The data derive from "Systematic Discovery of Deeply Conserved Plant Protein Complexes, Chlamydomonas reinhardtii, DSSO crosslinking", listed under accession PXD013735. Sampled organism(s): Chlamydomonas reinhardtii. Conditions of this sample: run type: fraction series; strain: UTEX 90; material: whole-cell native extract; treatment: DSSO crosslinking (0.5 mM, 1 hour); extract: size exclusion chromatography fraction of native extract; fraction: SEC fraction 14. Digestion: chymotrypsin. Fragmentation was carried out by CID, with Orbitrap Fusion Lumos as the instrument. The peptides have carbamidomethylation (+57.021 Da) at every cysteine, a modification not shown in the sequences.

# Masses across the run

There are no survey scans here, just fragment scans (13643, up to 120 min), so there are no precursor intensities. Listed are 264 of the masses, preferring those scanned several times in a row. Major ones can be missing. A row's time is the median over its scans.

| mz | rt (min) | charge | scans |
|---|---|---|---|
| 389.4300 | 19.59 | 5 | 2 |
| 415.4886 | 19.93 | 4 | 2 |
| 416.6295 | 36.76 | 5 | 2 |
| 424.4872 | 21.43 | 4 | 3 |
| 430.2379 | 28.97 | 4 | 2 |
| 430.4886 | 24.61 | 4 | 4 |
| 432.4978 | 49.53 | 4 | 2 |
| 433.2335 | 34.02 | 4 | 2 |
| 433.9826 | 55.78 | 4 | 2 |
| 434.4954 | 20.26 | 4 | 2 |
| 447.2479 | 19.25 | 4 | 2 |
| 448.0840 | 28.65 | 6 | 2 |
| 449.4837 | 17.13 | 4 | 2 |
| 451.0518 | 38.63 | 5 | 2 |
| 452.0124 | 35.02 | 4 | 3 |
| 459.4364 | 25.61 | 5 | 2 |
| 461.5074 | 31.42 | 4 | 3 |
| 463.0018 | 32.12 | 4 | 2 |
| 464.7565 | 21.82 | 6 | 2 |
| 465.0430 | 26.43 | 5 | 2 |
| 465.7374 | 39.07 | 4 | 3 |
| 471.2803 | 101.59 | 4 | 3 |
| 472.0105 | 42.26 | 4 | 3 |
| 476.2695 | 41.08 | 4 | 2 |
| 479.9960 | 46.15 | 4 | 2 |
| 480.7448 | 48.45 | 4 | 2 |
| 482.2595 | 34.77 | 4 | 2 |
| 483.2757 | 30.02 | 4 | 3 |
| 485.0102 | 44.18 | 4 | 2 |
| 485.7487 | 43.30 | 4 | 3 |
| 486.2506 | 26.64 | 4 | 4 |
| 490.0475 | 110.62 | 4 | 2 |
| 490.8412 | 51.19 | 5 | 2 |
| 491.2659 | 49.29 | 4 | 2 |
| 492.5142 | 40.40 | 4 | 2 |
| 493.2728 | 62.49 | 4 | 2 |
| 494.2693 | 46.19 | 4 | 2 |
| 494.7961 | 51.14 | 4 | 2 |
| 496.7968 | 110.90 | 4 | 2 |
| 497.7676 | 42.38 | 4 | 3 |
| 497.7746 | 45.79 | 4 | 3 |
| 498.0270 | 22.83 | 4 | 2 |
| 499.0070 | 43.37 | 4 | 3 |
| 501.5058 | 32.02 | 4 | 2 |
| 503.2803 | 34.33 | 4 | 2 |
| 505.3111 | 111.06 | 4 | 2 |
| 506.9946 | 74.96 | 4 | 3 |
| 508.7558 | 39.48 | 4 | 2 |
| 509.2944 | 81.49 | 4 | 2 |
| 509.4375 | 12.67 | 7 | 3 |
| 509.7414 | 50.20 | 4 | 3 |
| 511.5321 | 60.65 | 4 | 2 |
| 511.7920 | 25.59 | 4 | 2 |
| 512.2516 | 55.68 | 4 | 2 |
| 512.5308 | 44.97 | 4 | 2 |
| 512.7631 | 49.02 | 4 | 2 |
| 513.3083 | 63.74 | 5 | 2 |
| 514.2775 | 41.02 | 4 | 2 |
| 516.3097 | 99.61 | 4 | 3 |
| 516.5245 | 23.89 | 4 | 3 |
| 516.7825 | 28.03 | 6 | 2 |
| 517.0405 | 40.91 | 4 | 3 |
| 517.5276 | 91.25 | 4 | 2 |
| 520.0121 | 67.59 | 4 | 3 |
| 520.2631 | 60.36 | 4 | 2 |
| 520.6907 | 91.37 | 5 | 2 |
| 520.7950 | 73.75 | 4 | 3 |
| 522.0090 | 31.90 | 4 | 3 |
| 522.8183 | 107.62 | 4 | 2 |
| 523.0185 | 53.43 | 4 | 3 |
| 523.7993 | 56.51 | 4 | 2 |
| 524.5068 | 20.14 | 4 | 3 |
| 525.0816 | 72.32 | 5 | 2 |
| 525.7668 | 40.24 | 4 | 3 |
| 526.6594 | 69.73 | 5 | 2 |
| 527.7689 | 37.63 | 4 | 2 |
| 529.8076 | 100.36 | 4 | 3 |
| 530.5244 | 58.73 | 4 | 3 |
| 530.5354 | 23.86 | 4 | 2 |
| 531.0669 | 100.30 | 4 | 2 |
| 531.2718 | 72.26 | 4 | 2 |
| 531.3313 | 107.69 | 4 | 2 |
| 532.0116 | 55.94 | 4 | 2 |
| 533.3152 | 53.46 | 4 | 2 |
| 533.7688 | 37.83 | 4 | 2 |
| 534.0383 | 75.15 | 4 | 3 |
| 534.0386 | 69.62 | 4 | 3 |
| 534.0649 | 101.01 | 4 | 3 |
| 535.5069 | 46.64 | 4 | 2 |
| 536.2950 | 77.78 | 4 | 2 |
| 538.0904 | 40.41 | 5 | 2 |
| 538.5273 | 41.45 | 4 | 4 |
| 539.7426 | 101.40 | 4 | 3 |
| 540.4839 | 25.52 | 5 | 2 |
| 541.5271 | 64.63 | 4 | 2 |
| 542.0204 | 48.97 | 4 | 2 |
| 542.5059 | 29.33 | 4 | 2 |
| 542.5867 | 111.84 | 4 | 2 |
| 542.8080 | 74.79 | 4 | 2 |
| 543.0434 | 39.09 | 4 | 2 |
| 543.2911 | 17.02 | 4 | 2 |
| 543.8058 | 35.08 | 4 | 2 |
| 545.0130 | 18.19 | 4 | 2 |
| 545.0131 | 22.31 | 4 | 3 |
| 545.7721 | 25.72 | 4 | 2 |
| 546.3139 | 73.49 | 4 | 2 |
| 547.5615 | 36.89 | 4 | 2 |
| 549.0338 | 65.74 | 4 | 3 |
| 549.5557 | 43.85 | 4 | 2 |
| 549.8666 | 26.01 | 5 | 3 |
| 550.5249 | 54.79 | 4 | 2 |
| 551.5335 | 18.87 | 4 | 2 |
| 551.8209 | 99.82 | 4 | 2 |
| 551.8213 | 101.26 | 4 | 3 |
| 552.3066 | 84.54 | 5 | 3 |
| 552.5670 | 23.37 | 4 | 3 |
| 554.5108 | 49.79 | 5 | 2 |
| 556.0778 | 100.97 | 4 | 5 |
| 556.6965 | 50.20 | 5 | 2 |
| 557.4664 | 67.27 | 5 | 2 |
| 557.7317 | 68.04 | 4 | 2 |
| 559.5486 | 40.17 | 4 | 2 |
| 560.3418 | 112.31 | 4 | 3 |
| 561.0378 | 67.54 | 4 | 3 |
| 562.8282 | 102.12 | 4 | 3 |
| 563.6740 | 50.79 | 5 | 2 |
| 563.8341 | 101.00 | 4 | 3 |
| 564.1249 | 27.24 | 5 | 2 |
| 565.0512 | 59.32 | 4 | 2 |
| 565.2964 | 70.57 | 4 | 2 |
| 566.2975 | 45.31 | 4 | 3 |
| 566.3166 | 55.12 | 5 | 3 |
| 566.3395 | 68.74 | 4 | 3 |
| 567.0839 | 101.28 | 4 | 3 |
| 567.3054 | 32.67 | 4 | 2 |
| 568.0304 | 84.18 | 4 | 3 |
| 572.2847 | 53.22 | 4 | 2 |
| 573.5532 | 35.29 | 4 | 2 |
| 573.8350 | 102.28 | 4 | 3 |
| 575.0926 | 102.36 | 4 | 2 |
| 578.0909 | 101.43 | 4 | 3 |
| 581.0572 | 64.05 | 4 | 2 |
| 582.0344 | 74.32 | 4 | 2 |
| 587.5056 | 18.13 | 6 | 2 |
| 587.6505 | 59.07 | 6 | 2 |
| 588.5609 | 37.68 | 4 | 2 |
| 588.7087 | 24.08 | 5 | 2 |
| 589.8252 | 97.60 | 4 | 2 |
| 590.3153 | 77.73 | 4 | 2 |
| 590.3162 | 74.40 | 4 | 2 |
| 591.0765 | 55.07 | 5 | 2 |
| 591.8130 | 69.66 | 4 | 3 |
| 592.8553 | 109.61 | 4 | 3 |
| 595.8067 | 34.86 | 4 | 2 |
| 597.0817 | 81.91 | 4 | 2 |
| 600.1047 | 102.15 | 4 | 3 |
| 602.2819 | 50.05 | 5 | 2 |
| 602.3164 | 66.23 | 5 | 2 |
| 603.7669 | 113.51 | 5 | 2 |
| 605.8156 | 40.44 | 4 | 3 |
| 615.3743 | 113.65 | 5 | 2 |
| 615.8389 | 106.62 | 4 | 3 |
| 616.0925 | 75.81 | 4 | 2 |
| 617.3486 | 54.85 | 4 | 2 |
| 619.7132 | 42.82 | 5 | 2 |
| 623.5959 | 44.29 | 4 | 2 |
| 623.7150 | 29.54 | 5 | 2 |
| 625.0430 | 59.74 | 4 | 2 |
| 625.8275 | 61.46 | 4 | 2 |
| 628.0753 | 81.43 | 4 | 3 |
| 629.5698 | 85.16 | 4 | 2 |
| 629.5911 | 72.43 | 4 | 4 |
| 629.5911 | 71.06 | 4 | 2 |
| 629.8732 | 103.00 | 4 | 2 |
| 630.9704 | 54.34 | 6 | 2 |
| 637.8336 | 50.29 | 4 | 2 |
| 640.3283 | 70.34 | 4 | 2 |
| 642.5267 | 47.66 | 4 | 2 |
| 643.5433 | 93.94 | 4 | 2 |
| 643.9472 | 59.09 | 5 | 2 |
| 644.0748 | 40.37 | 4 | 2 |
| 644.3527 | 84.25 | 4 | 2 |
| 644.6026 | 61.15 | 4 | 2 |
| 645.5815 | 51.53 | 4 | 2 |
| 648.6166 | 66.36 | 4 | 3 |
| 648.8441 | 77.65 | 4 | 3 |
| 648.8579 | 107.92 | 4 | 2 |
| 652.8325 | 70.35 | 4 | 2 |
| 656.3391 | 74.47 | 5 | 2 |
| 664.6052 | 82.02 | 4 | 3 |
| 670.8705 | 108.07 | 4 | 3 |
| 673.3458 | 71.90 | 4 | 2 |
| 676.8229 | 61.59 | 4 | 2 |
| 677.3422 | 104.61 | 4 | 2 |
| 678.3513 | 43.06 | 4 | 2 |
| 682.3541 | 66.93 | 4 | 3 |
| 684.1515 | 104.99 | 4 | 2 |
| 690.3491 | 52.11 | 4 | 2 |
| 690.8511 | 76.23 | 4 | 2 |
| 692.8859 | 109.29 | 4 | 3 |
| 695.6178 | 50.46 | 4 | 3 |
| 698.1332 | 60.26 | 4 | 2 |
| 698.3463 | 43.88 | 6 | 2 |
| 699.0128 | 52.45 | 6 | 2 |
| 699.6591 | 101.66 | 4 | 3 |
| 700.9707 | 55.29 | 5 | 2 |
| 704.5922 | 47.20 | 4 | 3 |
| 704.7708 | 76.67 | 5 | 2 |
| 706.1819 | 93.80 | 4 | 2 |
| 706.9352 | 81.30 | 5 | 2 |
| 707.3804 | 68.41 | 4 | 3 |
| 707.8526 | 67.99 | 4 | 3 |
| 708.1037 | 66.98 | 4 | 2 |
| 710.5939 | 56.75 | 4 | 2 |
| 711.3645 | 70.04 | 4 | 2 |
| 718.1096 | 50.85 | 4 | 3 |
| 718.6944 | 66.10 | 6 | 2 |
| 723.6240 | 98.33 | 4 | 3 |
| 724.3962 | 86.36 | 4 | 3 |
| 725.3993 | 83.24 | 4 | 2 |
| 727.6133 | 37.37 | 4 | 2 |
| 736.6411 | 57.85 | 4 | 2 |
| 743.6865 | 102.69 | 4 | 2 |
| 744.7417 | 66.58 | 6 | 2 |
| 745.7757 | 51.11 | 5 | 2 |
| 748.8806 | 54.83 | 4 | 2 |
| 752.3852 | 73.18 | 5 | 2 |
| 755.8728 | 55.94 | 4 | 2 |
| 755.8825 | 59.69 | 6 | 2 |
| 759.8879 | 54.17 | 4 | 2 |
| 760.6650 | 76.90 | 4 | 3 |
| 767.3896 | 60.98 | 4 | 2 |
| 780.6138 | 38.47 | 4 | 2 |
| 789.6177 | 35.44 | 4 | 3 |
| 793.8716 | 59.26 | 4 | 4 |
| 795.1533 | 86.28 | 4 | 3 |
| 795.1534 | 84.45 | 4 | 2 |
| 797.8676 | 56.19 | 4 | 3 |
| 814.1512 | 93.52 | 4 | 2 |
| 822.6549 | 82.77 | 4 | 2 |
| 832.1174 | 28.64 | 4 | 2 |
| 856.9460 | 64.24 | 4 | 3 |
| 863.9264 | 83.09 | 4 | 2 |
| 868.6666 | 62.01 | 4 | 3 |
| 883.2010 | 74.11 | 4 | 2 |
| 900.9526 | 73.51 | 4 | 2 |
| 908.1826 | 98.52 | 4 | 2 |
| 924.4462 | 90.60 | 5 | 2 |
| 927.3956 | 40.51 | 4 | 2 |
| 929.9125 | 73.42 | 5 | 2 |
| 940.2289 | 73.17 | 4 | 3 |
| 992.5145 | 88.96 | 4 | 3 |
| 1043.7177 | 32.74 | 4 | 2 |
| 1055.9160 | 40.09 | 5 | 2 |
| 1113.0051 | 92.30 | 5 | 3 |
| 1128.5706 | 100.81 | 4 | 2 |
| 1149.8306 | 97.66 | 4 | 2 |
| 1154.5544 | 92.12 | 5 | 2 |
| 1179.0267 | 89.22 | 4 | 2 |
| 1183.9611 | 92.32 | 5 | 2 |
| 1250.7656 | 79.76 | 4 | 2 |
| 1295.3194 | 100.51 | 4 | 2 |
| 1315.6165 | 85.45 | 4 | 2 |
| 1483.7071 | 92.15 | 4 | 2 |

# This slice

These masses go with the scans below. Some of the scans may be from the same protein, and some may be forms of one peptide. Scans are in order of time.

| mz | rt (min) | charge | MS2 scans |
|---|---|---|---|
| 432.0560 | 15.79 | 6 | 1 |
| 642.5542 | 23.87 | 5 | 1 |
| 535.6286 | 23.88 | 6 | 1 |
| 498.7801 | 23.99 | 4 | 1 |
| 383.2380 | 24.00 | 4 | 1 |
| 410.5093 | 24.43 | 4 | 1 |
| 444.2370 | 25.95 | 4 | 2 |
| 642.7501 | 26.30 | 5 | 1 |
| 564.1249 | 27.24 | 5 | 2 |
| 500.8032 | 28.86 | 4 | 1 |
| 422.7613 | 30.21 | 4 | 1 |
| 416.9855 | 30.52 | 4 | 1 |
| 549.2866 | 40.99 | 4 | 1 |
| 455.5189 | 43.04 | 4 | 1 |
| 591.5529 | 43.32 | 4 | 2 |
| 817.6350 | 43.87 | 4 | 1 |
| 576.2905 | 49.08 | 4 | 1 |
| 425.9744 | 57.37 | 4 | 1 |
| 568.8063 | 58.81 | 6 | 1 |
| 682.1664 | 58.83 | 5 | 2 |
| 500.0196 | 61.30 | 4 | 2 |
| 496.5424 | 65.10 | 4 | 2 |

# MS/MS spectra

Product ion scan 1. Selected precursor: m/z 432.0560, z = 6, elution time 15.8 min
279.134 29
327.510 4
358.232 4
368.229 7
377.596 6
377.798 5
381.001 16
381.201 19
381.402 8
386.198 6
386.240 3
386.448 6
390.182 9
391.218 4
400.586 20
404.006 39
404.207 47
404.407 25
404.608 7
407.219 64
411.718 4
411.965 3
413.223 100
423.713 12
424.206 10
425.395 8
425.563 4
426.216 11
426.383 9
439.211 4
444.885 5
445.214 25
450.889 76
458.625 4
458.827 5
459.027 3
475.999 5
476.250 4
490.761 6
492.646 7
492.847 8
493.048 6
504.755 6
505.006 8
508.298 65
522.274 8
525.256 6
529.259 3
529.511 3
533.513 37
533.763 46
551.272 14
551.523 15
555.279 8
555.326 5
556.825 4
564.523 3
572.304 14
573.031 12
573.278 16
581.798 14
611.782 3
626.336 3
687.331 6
Proposed peptides:
- KGLSADDKKEYDEKAAKDKERY [60%]
- none of these [40%]
Identified fragments: y8³⁺ = 327.510 | b4-H2O = 368.229 | b4 = 386.240 | y10³⁺ = 413.223 | b12³⁺ = 450.889 | y8²⁺ = 490.761 | b6-NH3 = 555.279 | b6 = 572.304 | b7 = 687.331

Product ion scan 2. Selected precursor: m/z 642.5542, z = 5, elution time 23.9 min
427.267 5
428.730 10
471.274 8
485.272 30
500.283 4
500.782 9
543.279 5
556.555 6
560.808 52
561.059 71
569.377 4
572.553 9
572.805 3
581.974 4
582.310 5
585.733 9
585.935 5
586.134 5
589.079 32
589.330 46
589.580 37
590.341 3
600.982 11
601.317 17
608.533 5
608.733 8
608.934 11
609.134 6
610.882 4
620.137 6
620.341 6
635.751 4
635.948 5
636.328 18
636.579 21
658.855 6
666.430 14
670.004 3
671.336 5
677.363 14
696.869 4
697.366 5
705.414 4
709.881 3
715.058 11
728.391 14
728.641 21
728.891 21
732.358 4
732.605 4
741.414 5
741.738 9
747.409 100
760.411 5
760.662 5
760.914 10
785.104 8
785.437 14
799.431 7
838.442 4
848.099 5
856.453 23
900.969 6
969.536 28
Proposed peptides:
- GLKGAKDADLPITKGPQTTGENGKGGSVRSRL [90%]
Identified fragments: b5 = 427.267 | b9²⁺ = 428.730 | b10²⁺ = 485.272 | y17³⁺ = 581.974 | y17³⁺ 13C = 582.310 | b12²⁺ = 590.341 | y18³⁺ = 600.982 | y18³⁺ 13C = 601.317 | y30⁵⁺ = 608.533 | y30⁵⁺ 13C = 608.733 | y30⁵⁺ 13C2 = 608.934 | y30⁵⁺ 13C3 = 609.134 | y13²⁺ = 658.855 | y20³⁺ = 677.363 | y21³⁺ = 715.058 | y22³⁺ = 747.409 | y23³⁺ = 785.104 | y23³⁺ 13C = 785.437 | b9-H2O = 838.442 | b9 = 856.453 | y18²⁺ = 900.969 | b10 = 969.536

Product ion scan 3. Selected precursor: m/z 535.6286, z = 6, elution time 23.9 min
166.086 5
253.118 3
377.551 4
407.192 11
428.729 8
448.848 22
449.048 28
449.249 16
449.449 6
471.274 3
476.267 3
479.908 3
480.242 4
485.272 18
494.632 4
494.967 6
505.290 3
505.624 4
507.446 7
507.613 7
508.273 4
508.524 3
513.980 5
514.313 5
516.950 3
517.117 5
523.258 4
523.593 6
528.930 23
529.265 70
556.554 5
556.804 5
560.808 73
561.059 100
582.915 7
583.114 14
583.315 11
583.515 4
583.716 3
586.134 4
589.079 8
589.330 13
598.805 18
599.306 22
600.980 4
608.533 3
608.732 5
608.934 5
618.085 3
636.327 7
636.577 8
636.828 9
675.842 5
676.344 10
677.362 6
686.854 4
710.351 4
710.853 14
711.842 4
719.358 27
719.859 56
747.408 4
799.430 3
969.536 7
Same neutral mass as scan 2, at another charge and at about the same time. Recurring here: that scan's b9²⁺, b10, b10²⁺, y18³⁺, y20³⁺ and y22³⁺.
Proposed peptides:
- GLKGAKDADLPITKGPQTTGENGKGGSVRSRL [60%]
- none of these [40%]
Identified fragments: y11³⁺ = 377.551 | b9²⁺ = 428.729 | b10-H2O²⁺ = 476.267 | b10²⁺ = 485.272 | y4-NH3 = 514.313 | y18³⁺ = 600.980 | y20³⁺ = 677.362 | y22³⁺ = 747.408 | b10 = 969.536

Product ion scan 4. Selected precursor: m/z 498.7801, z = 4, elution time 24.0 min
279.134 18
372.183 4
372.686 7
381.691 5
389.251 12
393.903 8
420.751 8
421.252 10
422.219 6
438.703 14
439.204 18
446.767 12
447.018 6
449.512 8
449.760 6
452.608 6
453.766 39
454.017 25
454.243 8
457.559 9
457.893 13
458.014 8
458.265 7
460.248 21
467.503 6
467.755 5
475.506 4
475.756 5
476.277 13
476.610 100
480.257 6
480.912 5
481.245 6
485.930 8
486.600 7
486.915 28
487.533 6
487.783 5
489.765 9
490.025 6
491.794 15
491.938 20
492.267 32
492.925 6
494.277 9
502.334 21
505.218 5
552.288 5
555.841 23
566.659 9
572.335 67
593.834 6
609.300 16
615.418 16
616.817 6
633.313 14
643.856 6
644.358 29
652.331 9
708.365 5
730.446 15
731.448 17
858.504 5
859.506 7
Proposed peptides:
- RRVVATEVAKSSVEAARY [90%]
Identified fragments: y4 = 480.257 | b9²⁺ = 491.794 | prec-H2O⁴⁺ = 494.277 | b10²⁺ = 555.841 | y5 = 609.300 | y6 = 708.365

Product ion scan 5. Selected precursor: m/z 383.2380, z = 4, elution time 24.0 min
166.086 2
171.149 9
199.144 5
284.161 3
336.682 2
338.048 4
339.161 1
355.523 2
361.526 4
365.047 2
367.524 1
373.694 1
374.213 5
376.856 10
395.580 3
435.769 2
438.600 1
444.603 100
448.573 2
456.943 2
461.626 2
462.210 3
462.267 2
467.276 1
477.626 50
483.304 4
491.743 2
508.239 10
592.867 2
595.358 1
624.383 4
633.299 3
Proposed peptides:
- VVFPRNVKKPKAF [90%]
Identified fragments: y1 = 166.086 | a2 = 171.149 | b2 = 199.144 | y10³⁺ = 395.580 | y11³⁺ = 444.603 | y4 = 462.267 | internal PRNV = 467.276 | y12³⁺ = 477.626 | y10²⁺ = 592.867

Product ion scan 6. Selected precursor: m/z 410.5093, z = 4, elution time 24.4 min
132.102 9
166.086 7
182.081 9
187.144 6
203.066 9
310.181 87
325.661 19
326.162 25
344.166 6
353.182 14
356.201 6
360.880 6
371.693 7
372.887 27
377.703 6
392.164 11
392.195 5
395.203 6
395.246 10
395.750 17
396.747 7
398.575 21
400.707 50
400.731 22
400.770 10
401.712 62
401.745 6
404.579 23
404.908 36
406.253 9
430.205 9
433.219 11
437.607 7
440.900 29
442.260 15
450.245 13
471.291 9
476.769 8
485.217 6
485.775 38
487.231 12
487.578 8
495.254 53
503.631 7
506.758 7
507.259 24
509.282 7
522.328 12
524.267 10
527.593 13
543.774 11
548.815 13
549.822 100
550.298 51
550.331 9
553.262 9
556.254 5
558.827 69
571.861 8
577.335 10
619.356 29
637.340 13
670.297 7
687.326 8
Proposed peptides:
- KVTPAVVIRQRKPF [45%]
- none of these [55%]
Identified fragments: y1 = 166.086 | prec-NH3⁴⁺ = 406.253 | y11³⁺ = 437.607 | y12³⁺ = 471.291 | y8²⁺ = 522.328 | y9²⁺ = 571.861

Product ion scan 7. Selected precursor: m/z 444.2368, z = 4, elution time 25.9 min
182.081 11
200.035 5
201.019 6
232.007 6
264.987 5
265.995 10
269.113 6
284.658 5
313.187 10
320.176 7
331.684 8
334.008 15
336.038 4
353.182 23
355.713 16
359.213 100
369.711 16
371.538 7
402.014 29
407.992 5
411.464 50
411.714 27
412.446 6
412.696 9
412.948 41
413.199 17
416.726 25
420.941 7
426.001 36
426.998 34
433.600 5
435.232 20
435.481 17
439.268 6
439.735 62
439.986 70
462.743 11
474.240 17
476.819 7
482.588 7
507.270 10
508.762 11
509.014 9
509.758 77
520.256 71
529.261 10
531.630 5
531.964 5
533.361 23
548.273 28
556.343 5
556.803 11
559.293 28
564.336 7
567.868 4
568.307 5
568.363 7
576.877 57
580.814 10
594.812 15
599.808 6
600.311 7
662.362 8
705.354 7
Proposed peptides:
- EAKKEAVADDICRRL [99%]
Identified fragments: b5-H2O²⁺ = 284.658 | b6-H2O²⁺ = 320.176 | y5²⁺ = 359.213 | b7-H2O²⁺ = 369.711 | y6²⁺ = 416.726 | b4-H2O = 439.268 | prec-H2O⁴⁺ = 439.735 | prec-NH3⁴⁺ = 439.986 | b9-H2O²⁺ = 462.743 | y7²⁺ = 474.240 | y12³⁺ = 482.588 | y8²⁺ = 509.758 | b10-H2O²⁺ = 520.256 | b10²⁺ = 529.261 | y9²⁺ = 559.293 | b5-H2O = 568.307 | y10²⁺ = 594.812

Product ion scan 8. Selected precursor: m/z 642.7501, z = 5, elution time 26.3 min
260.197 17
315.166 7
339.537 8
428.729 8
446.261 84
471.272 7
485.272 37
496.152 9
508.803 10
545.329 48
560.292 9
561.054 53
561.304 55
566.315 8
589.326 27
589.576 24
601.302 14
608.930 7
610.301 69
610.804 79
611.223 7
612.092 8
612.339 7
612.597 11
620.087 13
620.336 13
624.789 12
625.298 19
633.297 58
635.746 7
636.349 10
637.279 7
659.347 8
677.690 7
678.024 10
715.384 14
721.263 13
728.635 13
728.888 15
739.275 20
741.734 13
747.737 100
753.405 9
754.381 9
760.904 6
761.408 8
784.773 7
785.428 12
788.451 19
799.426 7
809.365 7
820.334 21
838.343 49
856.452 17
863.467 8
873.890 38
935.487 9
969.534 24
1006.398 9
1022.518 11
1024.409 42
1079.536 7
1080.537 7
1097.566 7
Against scan 2, this peptide measures about 0.98 Da heavier. Shared peaks include that scan's b9, b9²⁺, b10 and b10²⁺. Shifted by that mass, divided by the ion's charge: that scan's y13²⁺ to 659.347, y20³⁺ to 677.690, y21³⁺ to 715.384, y22³⁺ to 747.737, y23³⁺ to 785.428.
Proposed peptides:
- GLKGAKDADLPITKGPQTTGEN[+0.9840]GKGGSVRSRL [85%]
- none of these [15%]
Identified fragments: internal AKD = 315.166 | y10³⁺ = 339.537 | b9²⁺ = 428.729 | b10²⁺ = 485.272 | y10²⁺ = 508.803 | y11²⁺ = 566.315 | y13²⁺ = 659.347 | y20³⁺ = 677.690 | y20³⁺ 13C = 678.024 | y21³⁺ = 715.384 | y22³⁺ = 747.737 | y23³⁺ = 785.428 | b9 = 856.452 | b10 = 969.534 | b22²⁺ = 1097.566

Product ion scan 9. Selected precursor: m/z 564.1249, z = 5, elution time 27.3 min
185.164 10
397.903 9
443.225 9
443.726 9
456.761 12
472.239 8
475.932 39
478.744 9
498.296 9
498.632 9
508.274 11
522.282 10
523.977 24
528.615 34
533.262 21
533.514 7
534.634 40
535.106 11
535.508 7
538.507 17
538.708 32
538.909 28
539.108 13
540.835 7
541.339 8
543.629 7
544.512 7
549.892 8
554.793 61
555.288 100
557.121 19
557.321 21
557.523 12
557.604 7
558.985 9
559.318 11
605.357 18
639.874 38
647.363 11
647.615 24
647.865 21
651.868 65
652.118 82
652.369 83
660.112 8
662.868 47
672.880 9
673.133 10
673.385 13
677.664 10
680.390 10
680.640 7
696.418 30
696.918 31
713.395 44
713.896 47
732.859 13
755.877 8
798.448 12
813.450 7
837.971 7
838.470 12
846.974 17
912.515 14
Proposed peptides:
- VIVKKGEQELPGLTDEEKPRIRGPK [90%]
Identified fragments: a2 = 185.164 | internal KGEQ = 443.225 | y12³⁺ = 475.932 | b14³⁺ = 498.296 | b14³⁺ 13C = 498.632 | y9²⁺ = 540.835 | y9²⁺ 13C = 541.339 | y10²⁺ = 605.357 | b12²⁺ = 639.874 | y11²⁺ = 662.868 | b13²⁺ = 696.418 | b13²⁺ 13C = 696.918 | y12²⁺ = 713.395 | y12²⁺ 13C = 713.896 | y14²⁺ = 798.448 | y15-H2O²⁺ = 837.971 | y15-H2O²⁺ 13C = 838.470 | y15²⁺ = 846.974

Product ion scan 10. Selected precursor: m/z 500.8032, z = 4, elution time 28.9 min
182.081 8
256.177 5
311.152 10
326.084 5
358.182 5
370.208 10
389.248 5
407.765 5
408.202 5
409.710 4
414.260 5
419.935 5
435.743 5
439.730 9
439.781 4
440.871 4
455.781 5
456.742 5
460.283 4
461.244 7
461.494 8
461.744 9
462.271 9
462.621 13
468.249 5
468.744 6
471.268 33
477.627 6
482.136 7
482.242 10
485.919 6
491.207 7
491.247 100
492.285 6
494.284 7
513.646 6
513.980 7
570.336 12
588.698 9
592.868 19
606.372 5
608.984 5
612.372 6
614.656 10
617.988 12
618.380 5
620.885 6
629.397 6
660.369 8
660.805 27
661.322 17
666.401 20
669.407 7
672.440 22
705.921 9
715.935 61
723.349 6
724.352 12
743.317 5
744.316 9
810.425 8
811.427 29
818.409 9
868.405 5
Relative to scan 5, the neutral mass is about 470.26 Da heavier. The peaks in common include that scan's y4, y10²⁺ and y12³⁺. Shifted by that mass: scan 5's b2 to 669.407 (b6 here).
Proposed peptides:
- RSNLVVFPRNVKKPKAF [99%]
Identified fragments: b3 = 358.182 | y4 = 462.271 | b4 = 471.268 | y12³⁺ = 477.627 | b13³⁺ = 513.646 | b13³⁺ 13C = 513.980 | b5 = 570.336 | b15³⁺ = 588.698 | y10²⁺ = 592.868 | b16³⁺ = 612.372 | y11²⁺ = 666.401 | b6 = 669.407 | b12²⁺ = 705.921 | y12²⁺ = 715.935

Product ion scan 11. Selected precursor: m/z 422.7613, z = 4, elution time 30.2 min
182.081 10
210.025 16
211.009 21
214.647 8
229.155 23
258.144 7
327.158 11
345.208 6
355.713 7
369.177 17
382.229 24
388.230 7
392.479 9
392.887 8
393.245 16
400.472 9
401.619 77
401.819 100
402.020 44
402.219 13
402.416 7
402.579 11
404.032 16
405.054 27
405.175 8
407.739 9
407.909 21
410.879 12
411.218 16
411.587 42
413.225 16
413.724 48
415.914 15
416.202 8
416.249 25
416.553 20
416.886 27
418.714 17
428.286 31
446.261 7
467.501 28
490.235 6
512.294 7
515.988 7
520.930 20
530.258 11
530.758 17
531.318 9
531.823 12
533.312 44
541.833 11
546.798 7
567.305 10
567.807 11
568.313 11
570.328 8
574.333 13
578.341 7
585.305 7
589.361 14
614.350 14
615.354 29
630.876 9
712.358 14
Proposed peptides:
- AAKVEAIAKAHGIPAKL [85%]
- none of these [15%]
Identified fragments: y4²⁺ = 214.647 | y4 = 428.286 | y15³⁺ = 515.988 | b6 = 570.328 | b12²⁺ = 574.333 | b13²⁺ = 630.876

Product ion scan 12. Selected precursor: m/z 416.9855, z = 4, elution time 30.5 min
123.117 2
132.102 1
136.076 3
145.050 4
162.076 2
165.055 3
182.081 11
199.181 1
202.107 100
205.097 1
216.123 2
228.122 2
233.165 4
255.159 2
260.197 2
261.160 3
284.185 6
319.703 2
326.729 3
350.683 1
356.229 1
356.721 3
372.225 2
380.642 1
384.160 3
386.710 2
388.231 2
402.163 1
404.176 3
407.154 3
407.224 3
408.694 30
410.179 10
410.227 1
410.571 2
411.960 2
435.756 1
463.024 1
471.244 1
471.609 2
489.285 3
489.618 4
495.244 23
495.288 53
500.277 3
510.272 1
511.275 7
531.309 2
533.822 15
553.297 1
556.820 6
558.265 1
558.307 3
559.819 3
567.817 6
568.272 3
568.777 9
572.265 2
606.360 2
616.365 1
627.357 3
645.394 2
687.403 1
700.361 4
Proposed peptides:
- KATAGKELAEIKATAY [85%]
- none of these [15%]
Identified fragments: immonium Y = 136.076 | y1 = 182.081 | b4 = 372.225 | b9²⁺ = 435.756 | b14³⁺ = 471.609 | b15³⁺ = 495.288 | b10²⁺ = 500.277 | y5 = 553.297 | b11²⁺ = 556.820

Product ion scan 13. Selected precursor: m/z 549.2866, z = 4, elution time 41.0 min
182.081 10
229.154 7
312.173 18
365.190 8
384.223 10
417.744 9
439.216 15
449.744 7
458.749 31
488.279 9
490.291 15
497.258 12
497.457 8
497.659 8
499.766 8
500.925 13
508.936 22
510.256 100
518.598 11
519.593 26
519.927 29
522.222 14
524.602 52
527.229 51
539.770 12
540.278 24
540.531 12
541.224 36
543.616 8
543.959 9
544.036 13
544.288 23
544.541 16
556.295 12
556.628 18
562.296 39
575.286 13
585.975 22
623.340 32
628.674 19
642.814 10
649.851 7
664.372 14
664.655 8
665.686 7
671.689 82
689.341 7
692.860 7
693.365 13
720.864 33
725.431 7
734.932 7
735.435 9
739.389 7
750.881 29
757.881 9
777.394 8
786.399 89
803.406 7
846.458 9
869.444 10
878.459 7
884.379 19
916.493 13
Proposed peptides:
- LVDVKKGAADEATSDALAKEY [90%]
Identified fragments: y1 = 182.081 | y5²⁺ = 312.173 | y3 = 439.216 | b15³⁺ = 500.925 | y4 = 510.256 | b16³⁺ = 524.602 | b17³⁺ = 562.296 | b18³⁺ = 585.975 | y5 = 623.340 | b19³⁺ = 628.674 | b13²⁺ = 649.851 | b20³⁺ = 671.689 | b14²⁺ = 693.365 | b15²⁺ = 750.881 | b16-H2O²⁺ = 777.394 | b16²⁺ = 786.399 | b18²⁺ = 878.459

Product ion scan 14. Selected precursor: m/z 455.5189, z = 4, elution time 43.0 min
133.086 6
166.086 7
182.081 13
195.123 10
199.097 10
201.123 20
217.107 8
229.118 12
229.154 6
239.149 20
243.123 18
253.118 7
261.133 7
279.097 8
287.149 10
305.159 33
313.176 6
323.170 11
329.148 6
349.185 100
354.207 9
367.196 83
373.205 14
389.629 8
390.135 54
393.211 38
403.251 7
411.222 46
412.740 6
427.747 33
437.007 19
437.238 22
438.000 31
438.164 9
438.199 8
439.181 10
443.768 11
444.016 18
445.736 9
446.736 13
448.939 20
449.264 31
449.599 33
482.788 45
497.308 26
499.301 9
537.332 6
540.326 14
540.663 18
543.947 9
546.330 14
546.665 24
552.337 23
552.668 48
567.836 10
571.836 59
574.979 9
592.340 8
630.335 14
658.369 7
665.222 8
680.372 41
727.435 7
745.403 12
Proposed peptides:
- RQLAPRLEARGIKFY with an M+1 precursor [40%]
- none of these [60%]
Identified fragments: y1 = 182.081 | y2 = 329.148 | y7²⁺ = 427.747 | b8²⁺ = 482.788 | b13³⁺ = 497.308 | b14³⁺ = 546.330 | b14³⁺ 13C = 546.665

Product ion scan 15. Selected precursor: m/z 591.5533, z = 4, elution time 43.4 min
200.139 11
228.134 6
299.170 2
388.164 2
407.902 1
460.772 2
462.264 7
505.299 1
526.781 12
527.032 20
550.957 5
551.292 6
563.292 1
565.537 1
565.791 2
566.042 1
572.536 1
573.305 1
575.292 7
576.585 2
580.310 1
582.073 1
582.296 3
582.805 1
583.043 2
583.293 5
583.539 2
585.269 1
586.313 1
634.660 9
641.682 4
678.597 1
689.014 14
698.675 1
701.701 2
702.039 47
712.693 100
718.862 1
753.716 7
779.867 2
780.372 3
Proposed peptides:
- NIAYPATGCQKKLEVDDEAKL [60%]
- none of these [40%]
Identified fragments: a2 = 200.139 | b2 = 228.134 | b3 = 299.170 | y10²⁺ = 580.310 | y17³⁺ = 634.660 | y18³⁺ = 689.014 | y19³⁺ = 712.693

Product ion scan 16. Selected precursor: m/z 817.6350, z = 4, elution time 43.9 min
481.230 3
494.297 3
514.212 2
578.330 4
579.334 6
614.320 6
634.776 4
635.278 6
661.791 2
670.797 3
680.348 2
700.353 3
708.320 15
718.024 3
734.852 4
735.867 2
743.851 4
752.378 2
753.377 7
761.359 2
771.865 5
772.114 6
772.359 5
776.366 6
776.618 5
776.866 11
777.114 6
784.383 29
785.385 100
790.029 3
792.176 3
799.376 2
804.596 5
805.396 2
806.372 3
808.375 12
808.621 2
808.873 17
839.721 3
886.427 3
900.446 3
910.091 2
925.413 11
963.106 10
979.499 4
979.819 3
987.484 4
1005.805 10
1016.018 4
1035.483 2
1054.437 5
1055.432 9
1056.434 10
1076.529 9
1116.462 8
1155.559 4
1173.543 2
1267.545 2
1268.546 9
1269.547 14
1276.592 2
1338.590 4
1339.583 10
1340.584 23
Proposed peptides:
- NRDGGDGNTASAPQPKKEAAEGESFGSDLKSF [90%]
Identified fragments: y4 = 494.297 | b11-H2O²⁺ = 514.212 | y20³⁺ = 718.024 | y7 = 753.377 | b24³⁺ = 790.029 | y8 = 900.446 | b28³⁺ = 925.413 | b29³⁺ = 963.106 | y9 = 987.484 | b30³⁺ = 1005.805 | y20²⁺ = 1076.529 | b12 = 1116.462 | y22²⁺ = 1155.559 | y11 = 1173.543

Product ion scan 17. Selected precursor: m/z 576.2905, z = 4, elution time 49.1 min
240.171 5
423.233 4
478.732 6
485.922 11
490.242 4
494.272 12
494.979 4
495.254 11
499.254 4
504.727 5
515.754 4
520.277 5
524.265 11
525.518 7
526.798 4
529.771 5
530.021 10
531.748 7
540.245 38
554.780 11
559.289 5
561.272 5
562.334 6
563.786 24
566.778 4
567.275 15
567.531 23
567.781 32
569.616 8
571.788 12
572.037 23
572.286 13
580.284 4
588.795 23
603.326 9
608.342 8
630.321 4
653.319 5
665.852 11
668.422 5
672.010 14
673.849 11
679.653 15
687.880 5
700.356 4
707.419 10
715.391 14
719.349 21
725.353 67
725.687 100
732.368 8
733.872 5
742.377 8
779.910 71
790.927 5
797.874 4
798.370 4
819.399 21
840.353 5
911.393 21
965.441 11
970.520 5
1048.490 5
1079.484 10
Proposed peptides:
- KCGVISPRYDIGHSEIERW [90%]
Identified fragments: y7²⁺ = 478.732 | y3 = 490.242 | b13³⁺ = 495.254 | b14³⁺ = 524.265 | y9-H2O²⁺ = 554.780 | y9²⁺ = 563.786 | b15³⁺ = 567.275 | prec-H2O⁴⁺ = 571.788 | prec-NH3⁴⁺ = 572.037 | prec-NH3⁴⁺ 13C = 572.286 | b10-NH3²⁺ = 580.284 | b10²⁺ = 588.795 | y4 = 603.326 | y17³⁺ = 672.010 | b12²⁺ = 673.849 | y18³⁺ = 725.353 | y18³⁺ 13C = 725.687 | y5 = 732.368 | b13²⁺ = 742.377 | y6 = 819.399

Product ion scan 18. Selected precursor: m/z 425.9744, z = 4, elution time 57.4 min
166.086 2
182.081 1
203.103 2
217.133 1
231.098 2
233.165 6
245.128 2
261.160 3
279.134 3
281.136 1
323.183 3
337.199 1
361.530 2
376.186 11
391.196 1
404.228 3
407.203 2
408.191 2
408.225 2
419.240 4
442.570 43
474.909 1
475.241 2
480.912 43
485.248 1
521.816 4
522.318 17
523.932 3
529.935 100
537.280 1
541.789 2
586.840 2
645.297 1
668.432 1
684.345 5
Proposed peptides:
- IFDDKLNRDVRYF [98%]
Identified fragments: y1 = 166.086 | a2 = 233.165 | b2 = 261.160 | y8³⁺ = 361.530 | b3 = 376.186 | y9³⁺ = 404.228 | internal VRY = 419.240 | y10³⁺ = 442.570 | y11³⁺ = 480.912 | y3 = 485.248 | y12³⁺ = 529.935 | y8²⁺ = 541.789

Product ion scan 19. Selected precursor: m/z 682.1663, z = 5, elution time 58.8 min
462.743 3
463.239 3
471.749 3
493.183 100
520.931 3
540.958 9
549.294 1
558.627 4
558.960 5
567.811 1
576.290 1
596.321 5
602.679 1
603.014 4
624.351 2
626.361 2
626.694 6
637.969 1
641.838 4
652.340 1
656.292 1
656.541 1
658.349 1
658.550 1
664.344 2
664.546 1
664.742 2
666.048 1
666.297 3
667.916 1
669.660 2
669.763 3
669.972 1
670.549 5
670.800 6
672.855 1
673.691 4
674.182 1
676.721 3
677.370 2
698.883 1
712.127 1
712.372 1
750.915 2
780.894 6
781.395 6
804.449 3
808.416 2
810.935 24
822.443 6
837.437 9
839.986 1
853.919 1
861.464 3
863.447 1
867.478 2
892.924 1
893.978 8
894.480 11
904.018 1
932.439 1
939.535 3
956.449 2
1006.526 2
Proposed peptides:
- KARISRGELDSAM[+15.9949]ELLPQIPKDQHNAVARF [60%]
- none of these [40%]
Identified fragments: y8-NH3²⁺ = 463.239 | y8²⁺ = 471.749 | b14³⁺ = 520.931 | y14³⁺ = 540.958 | b15³⁺ = 558.627 | b15³⁺ 13C = 558.960 | b16³⁺ = 596.321 | y11²⁺ = 641.838 | y6 = 677.370 | b14²⁺ = 780.894 | b14²⁺ 13C = 781.395 | y14²⁺ = 810.935 | b22³⁺ = 822.443 | b15²⁺ = 837.437 | y15²⁺ = 867.478 | b16²⁺ = 893.978 | b16²⁺ 13C = 894.480 | b18²⁺ = 1006.526

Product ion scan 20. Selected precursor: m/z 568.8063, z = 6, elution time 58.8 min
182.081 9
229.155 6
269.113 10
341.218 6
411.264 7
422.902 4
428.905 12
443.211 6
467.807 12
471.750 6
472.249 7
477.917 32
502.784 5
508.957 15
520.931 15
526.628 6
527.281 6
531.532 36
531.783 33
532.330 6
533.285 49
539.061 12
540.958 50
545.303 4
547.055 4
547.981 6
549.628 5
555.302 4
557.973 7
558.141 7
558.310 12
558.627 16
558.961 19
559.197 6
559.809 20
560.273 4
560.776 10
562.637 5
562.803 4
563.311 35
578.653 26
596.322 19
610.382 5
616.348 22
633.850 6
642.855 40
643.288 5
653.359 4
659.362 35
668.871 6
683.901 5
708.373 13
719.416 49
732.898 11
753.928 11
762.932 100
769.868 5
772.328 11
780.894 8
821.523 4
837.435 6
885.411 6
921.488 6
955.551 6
Proposed peptides: none found

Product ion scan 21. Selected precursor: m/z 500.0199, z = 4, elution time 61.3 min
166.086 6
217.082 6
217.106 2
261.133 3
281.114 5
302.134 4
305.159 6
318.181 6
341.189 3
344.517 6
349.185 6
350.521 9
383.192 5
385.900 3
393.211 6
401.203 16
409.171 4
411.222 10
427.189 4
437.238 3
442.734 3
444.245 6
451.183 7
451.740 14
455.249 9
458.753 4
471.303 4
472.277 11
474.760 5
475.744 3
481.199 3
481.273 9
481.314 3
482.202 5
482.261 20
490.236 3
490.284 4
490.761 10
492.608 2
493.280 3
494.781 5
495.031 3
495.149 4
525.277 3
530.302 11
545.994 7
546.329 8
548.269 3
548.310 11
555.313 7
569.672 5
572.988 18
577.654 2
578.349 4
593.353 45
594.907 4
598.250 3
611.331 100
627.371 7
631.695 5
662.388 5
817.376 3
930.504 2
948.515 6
Proposed peptides:
- ARHNEIQTVNIKALGADF [90%]
Identified fragments: y1 = 166.086 | y2 = 281.114 | b9³⁺ = 350.521 | y4 = 409.171 | y9²⁺ = 474.760 | b8²⁺ = 475.744 | y17⁴⁺ = 482.261 | b13³⁺ = 492.608 | b9²⁺ = 525.277 | b14³⁺ = 530.302 | b16³⁺ = 572.988 | b17³⁺ = 611.331 | y9-H2O = 930.504 | y9 = 948.515

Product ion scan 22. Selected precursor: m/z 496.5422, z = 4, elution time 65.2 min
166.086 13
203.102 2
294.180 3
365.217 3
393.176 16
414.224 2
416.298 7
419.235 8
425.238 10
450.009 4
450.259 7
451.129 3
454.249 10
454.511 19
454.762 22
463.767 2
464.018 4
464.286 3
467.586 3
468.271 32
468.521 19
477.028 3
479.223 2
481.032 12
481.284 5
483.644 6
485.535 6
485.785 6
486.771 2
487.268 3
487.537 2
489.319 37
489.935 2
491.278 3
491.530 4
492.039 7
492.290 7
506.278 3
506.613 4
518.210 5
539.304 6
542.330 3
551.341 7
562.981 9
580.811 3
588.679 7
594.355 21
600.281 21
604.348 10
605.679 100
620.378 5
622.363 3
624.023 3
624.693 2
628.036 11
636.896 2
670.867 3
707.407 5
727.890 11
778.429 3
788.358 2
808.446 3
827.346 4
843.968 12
Proposed peptides:
- TTEADLRRVVAQNIKRL [90%]
Identified fragments: b2 = 203.102 | y3 = 416.298 | y12³⁺ = 489.319 | prec-H2O⁴⁺ = 492.039 | prec-NH3⁴⁺ = 492.290 | b5 = 518.210 | y14³⁺ = 551.341 | y15³⁺ = 594.355 | y16³⁺ = 628.036 | b12²⁺ = 670.867 | b13²⁺ = 727.890

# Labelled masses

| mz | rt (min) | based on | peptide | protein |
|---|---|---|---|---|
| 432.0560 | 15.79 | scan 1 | KGLSADDKKEYDEKAAKDKERY (uncertain) | Uncharacterized protein (A8HXE1), if the peptide is right |
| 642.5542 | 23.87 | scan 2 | GLKGAKDADLPITKGPQTTGENGKGGSVRSRL | PSAH |
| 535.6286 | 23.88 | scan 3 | GLKGAKDADLPITKGPQTTGENGKGGSVRSRL (uncertain) | PSAH, if the peptide is right |
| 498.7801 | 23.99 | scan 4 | RRVVATEVAKSSVEAARY | tRNA (uracil(54)-C(5))-methyltransferase (A0A2K3E624) |
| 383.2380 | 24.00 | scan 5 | VVFPRNVKKPKAF | 60S ribosomal protein L13 (A8IUV7) |
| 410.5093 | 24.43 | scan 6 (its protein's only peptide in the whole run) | KVTPAVVIRQRKPF (only a guess) | Uncharacterized protein (A8J9W0), if the peptide is right (rests on one peptide) |
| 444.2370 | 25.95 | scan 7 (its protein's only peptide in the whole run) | EAKKEAVADDICRRL | prolycopene isomerase (A0A2K3CSZ6) (rests on one peptide) |
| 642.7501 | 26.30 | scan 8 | GLKGAKDADLPITKGPQTTGEN[+0.9840]GKGGSVRSRL | PSAH |
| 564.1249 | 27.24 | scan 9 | VIVKKGEQELPGLTDEEKPRIRGPK | 40S ribosomal protein S6 (A8J1G8) |
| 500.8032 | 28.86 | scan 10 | RSNLVVFPRNVKKPKAF | 60S ribosomal protein L13 (A8IUV7) |
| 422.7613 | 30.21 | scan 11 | AAKVEAIAKAHGIPAKL | Uncharacterized protein (A8HTX7) |
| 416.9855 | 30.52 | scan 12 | KATAGKELAEIKATAY | 60S ribosomal protein L13 (A8IUV7) |
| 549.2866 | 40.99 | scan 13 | LVDVKKGAADEATSDALAKEY | Uncharacterized protein (A8HTX7) |
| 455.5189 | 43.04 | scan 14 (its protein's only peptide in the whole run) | RQLAPRLEARGIKFY with an M+1 precursor (only a guess) | PHR2, if the peptide is right (rests on one peptide) |
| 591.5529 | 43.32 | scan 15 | NIAYPATGCQKKLEVDDEAKL (uncertain) | 40S ribosomal protein S6 (A8J1G8), if the peptide is right |
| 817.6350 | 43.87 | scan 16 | NRDGGDGNTASAPQPKKEAAEGESFGSDLKSF | Fungal lipase-type domain-containing protein (A0A2K3DE56) |
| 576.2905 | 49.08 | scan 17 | KCGVISPRYDIGHSEIERW | Uncharacterized protein (A8JE07) |
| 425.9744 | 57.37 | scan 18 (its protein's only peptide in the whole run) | IFDDKLNRDVRYF | Serine/threonine-protein phosphatase (A8IMP0) (rests on one peptide) |
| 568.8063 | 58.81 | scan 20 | unassigned | - |
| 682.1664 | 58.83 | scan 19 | KARISRGELDSAM[+15.9949]ELLPQIPKDQHNAVARF (uncertain) | Coatomer subunit beta' (A8JGS8), if the peptide is right |
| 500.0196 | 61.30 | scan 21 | ARHNEIQTVNIKALGADF | Coatomer subunit beta' (A8JGS8) |
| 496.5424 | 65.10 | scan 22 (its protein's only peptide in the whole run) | TTEADLRRVVAQNIKRL | Uncharacterized protein (A8JDP6) (rests on one peptide) |

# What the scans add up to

- Scans 5, 10 and 12: 3 peptides of 60S ribosomal protein L13 (CHLRE_14g630100v5, A8IUV7). These scans cover residues 120-136 and 174-189 of its 218 residues.
- Scans 11 and 13: 2 peptides of Uncharacterized protein (CHLRE_13g581600v5, A8HTX7). These scans cover residues 197-234 of its 325 residues.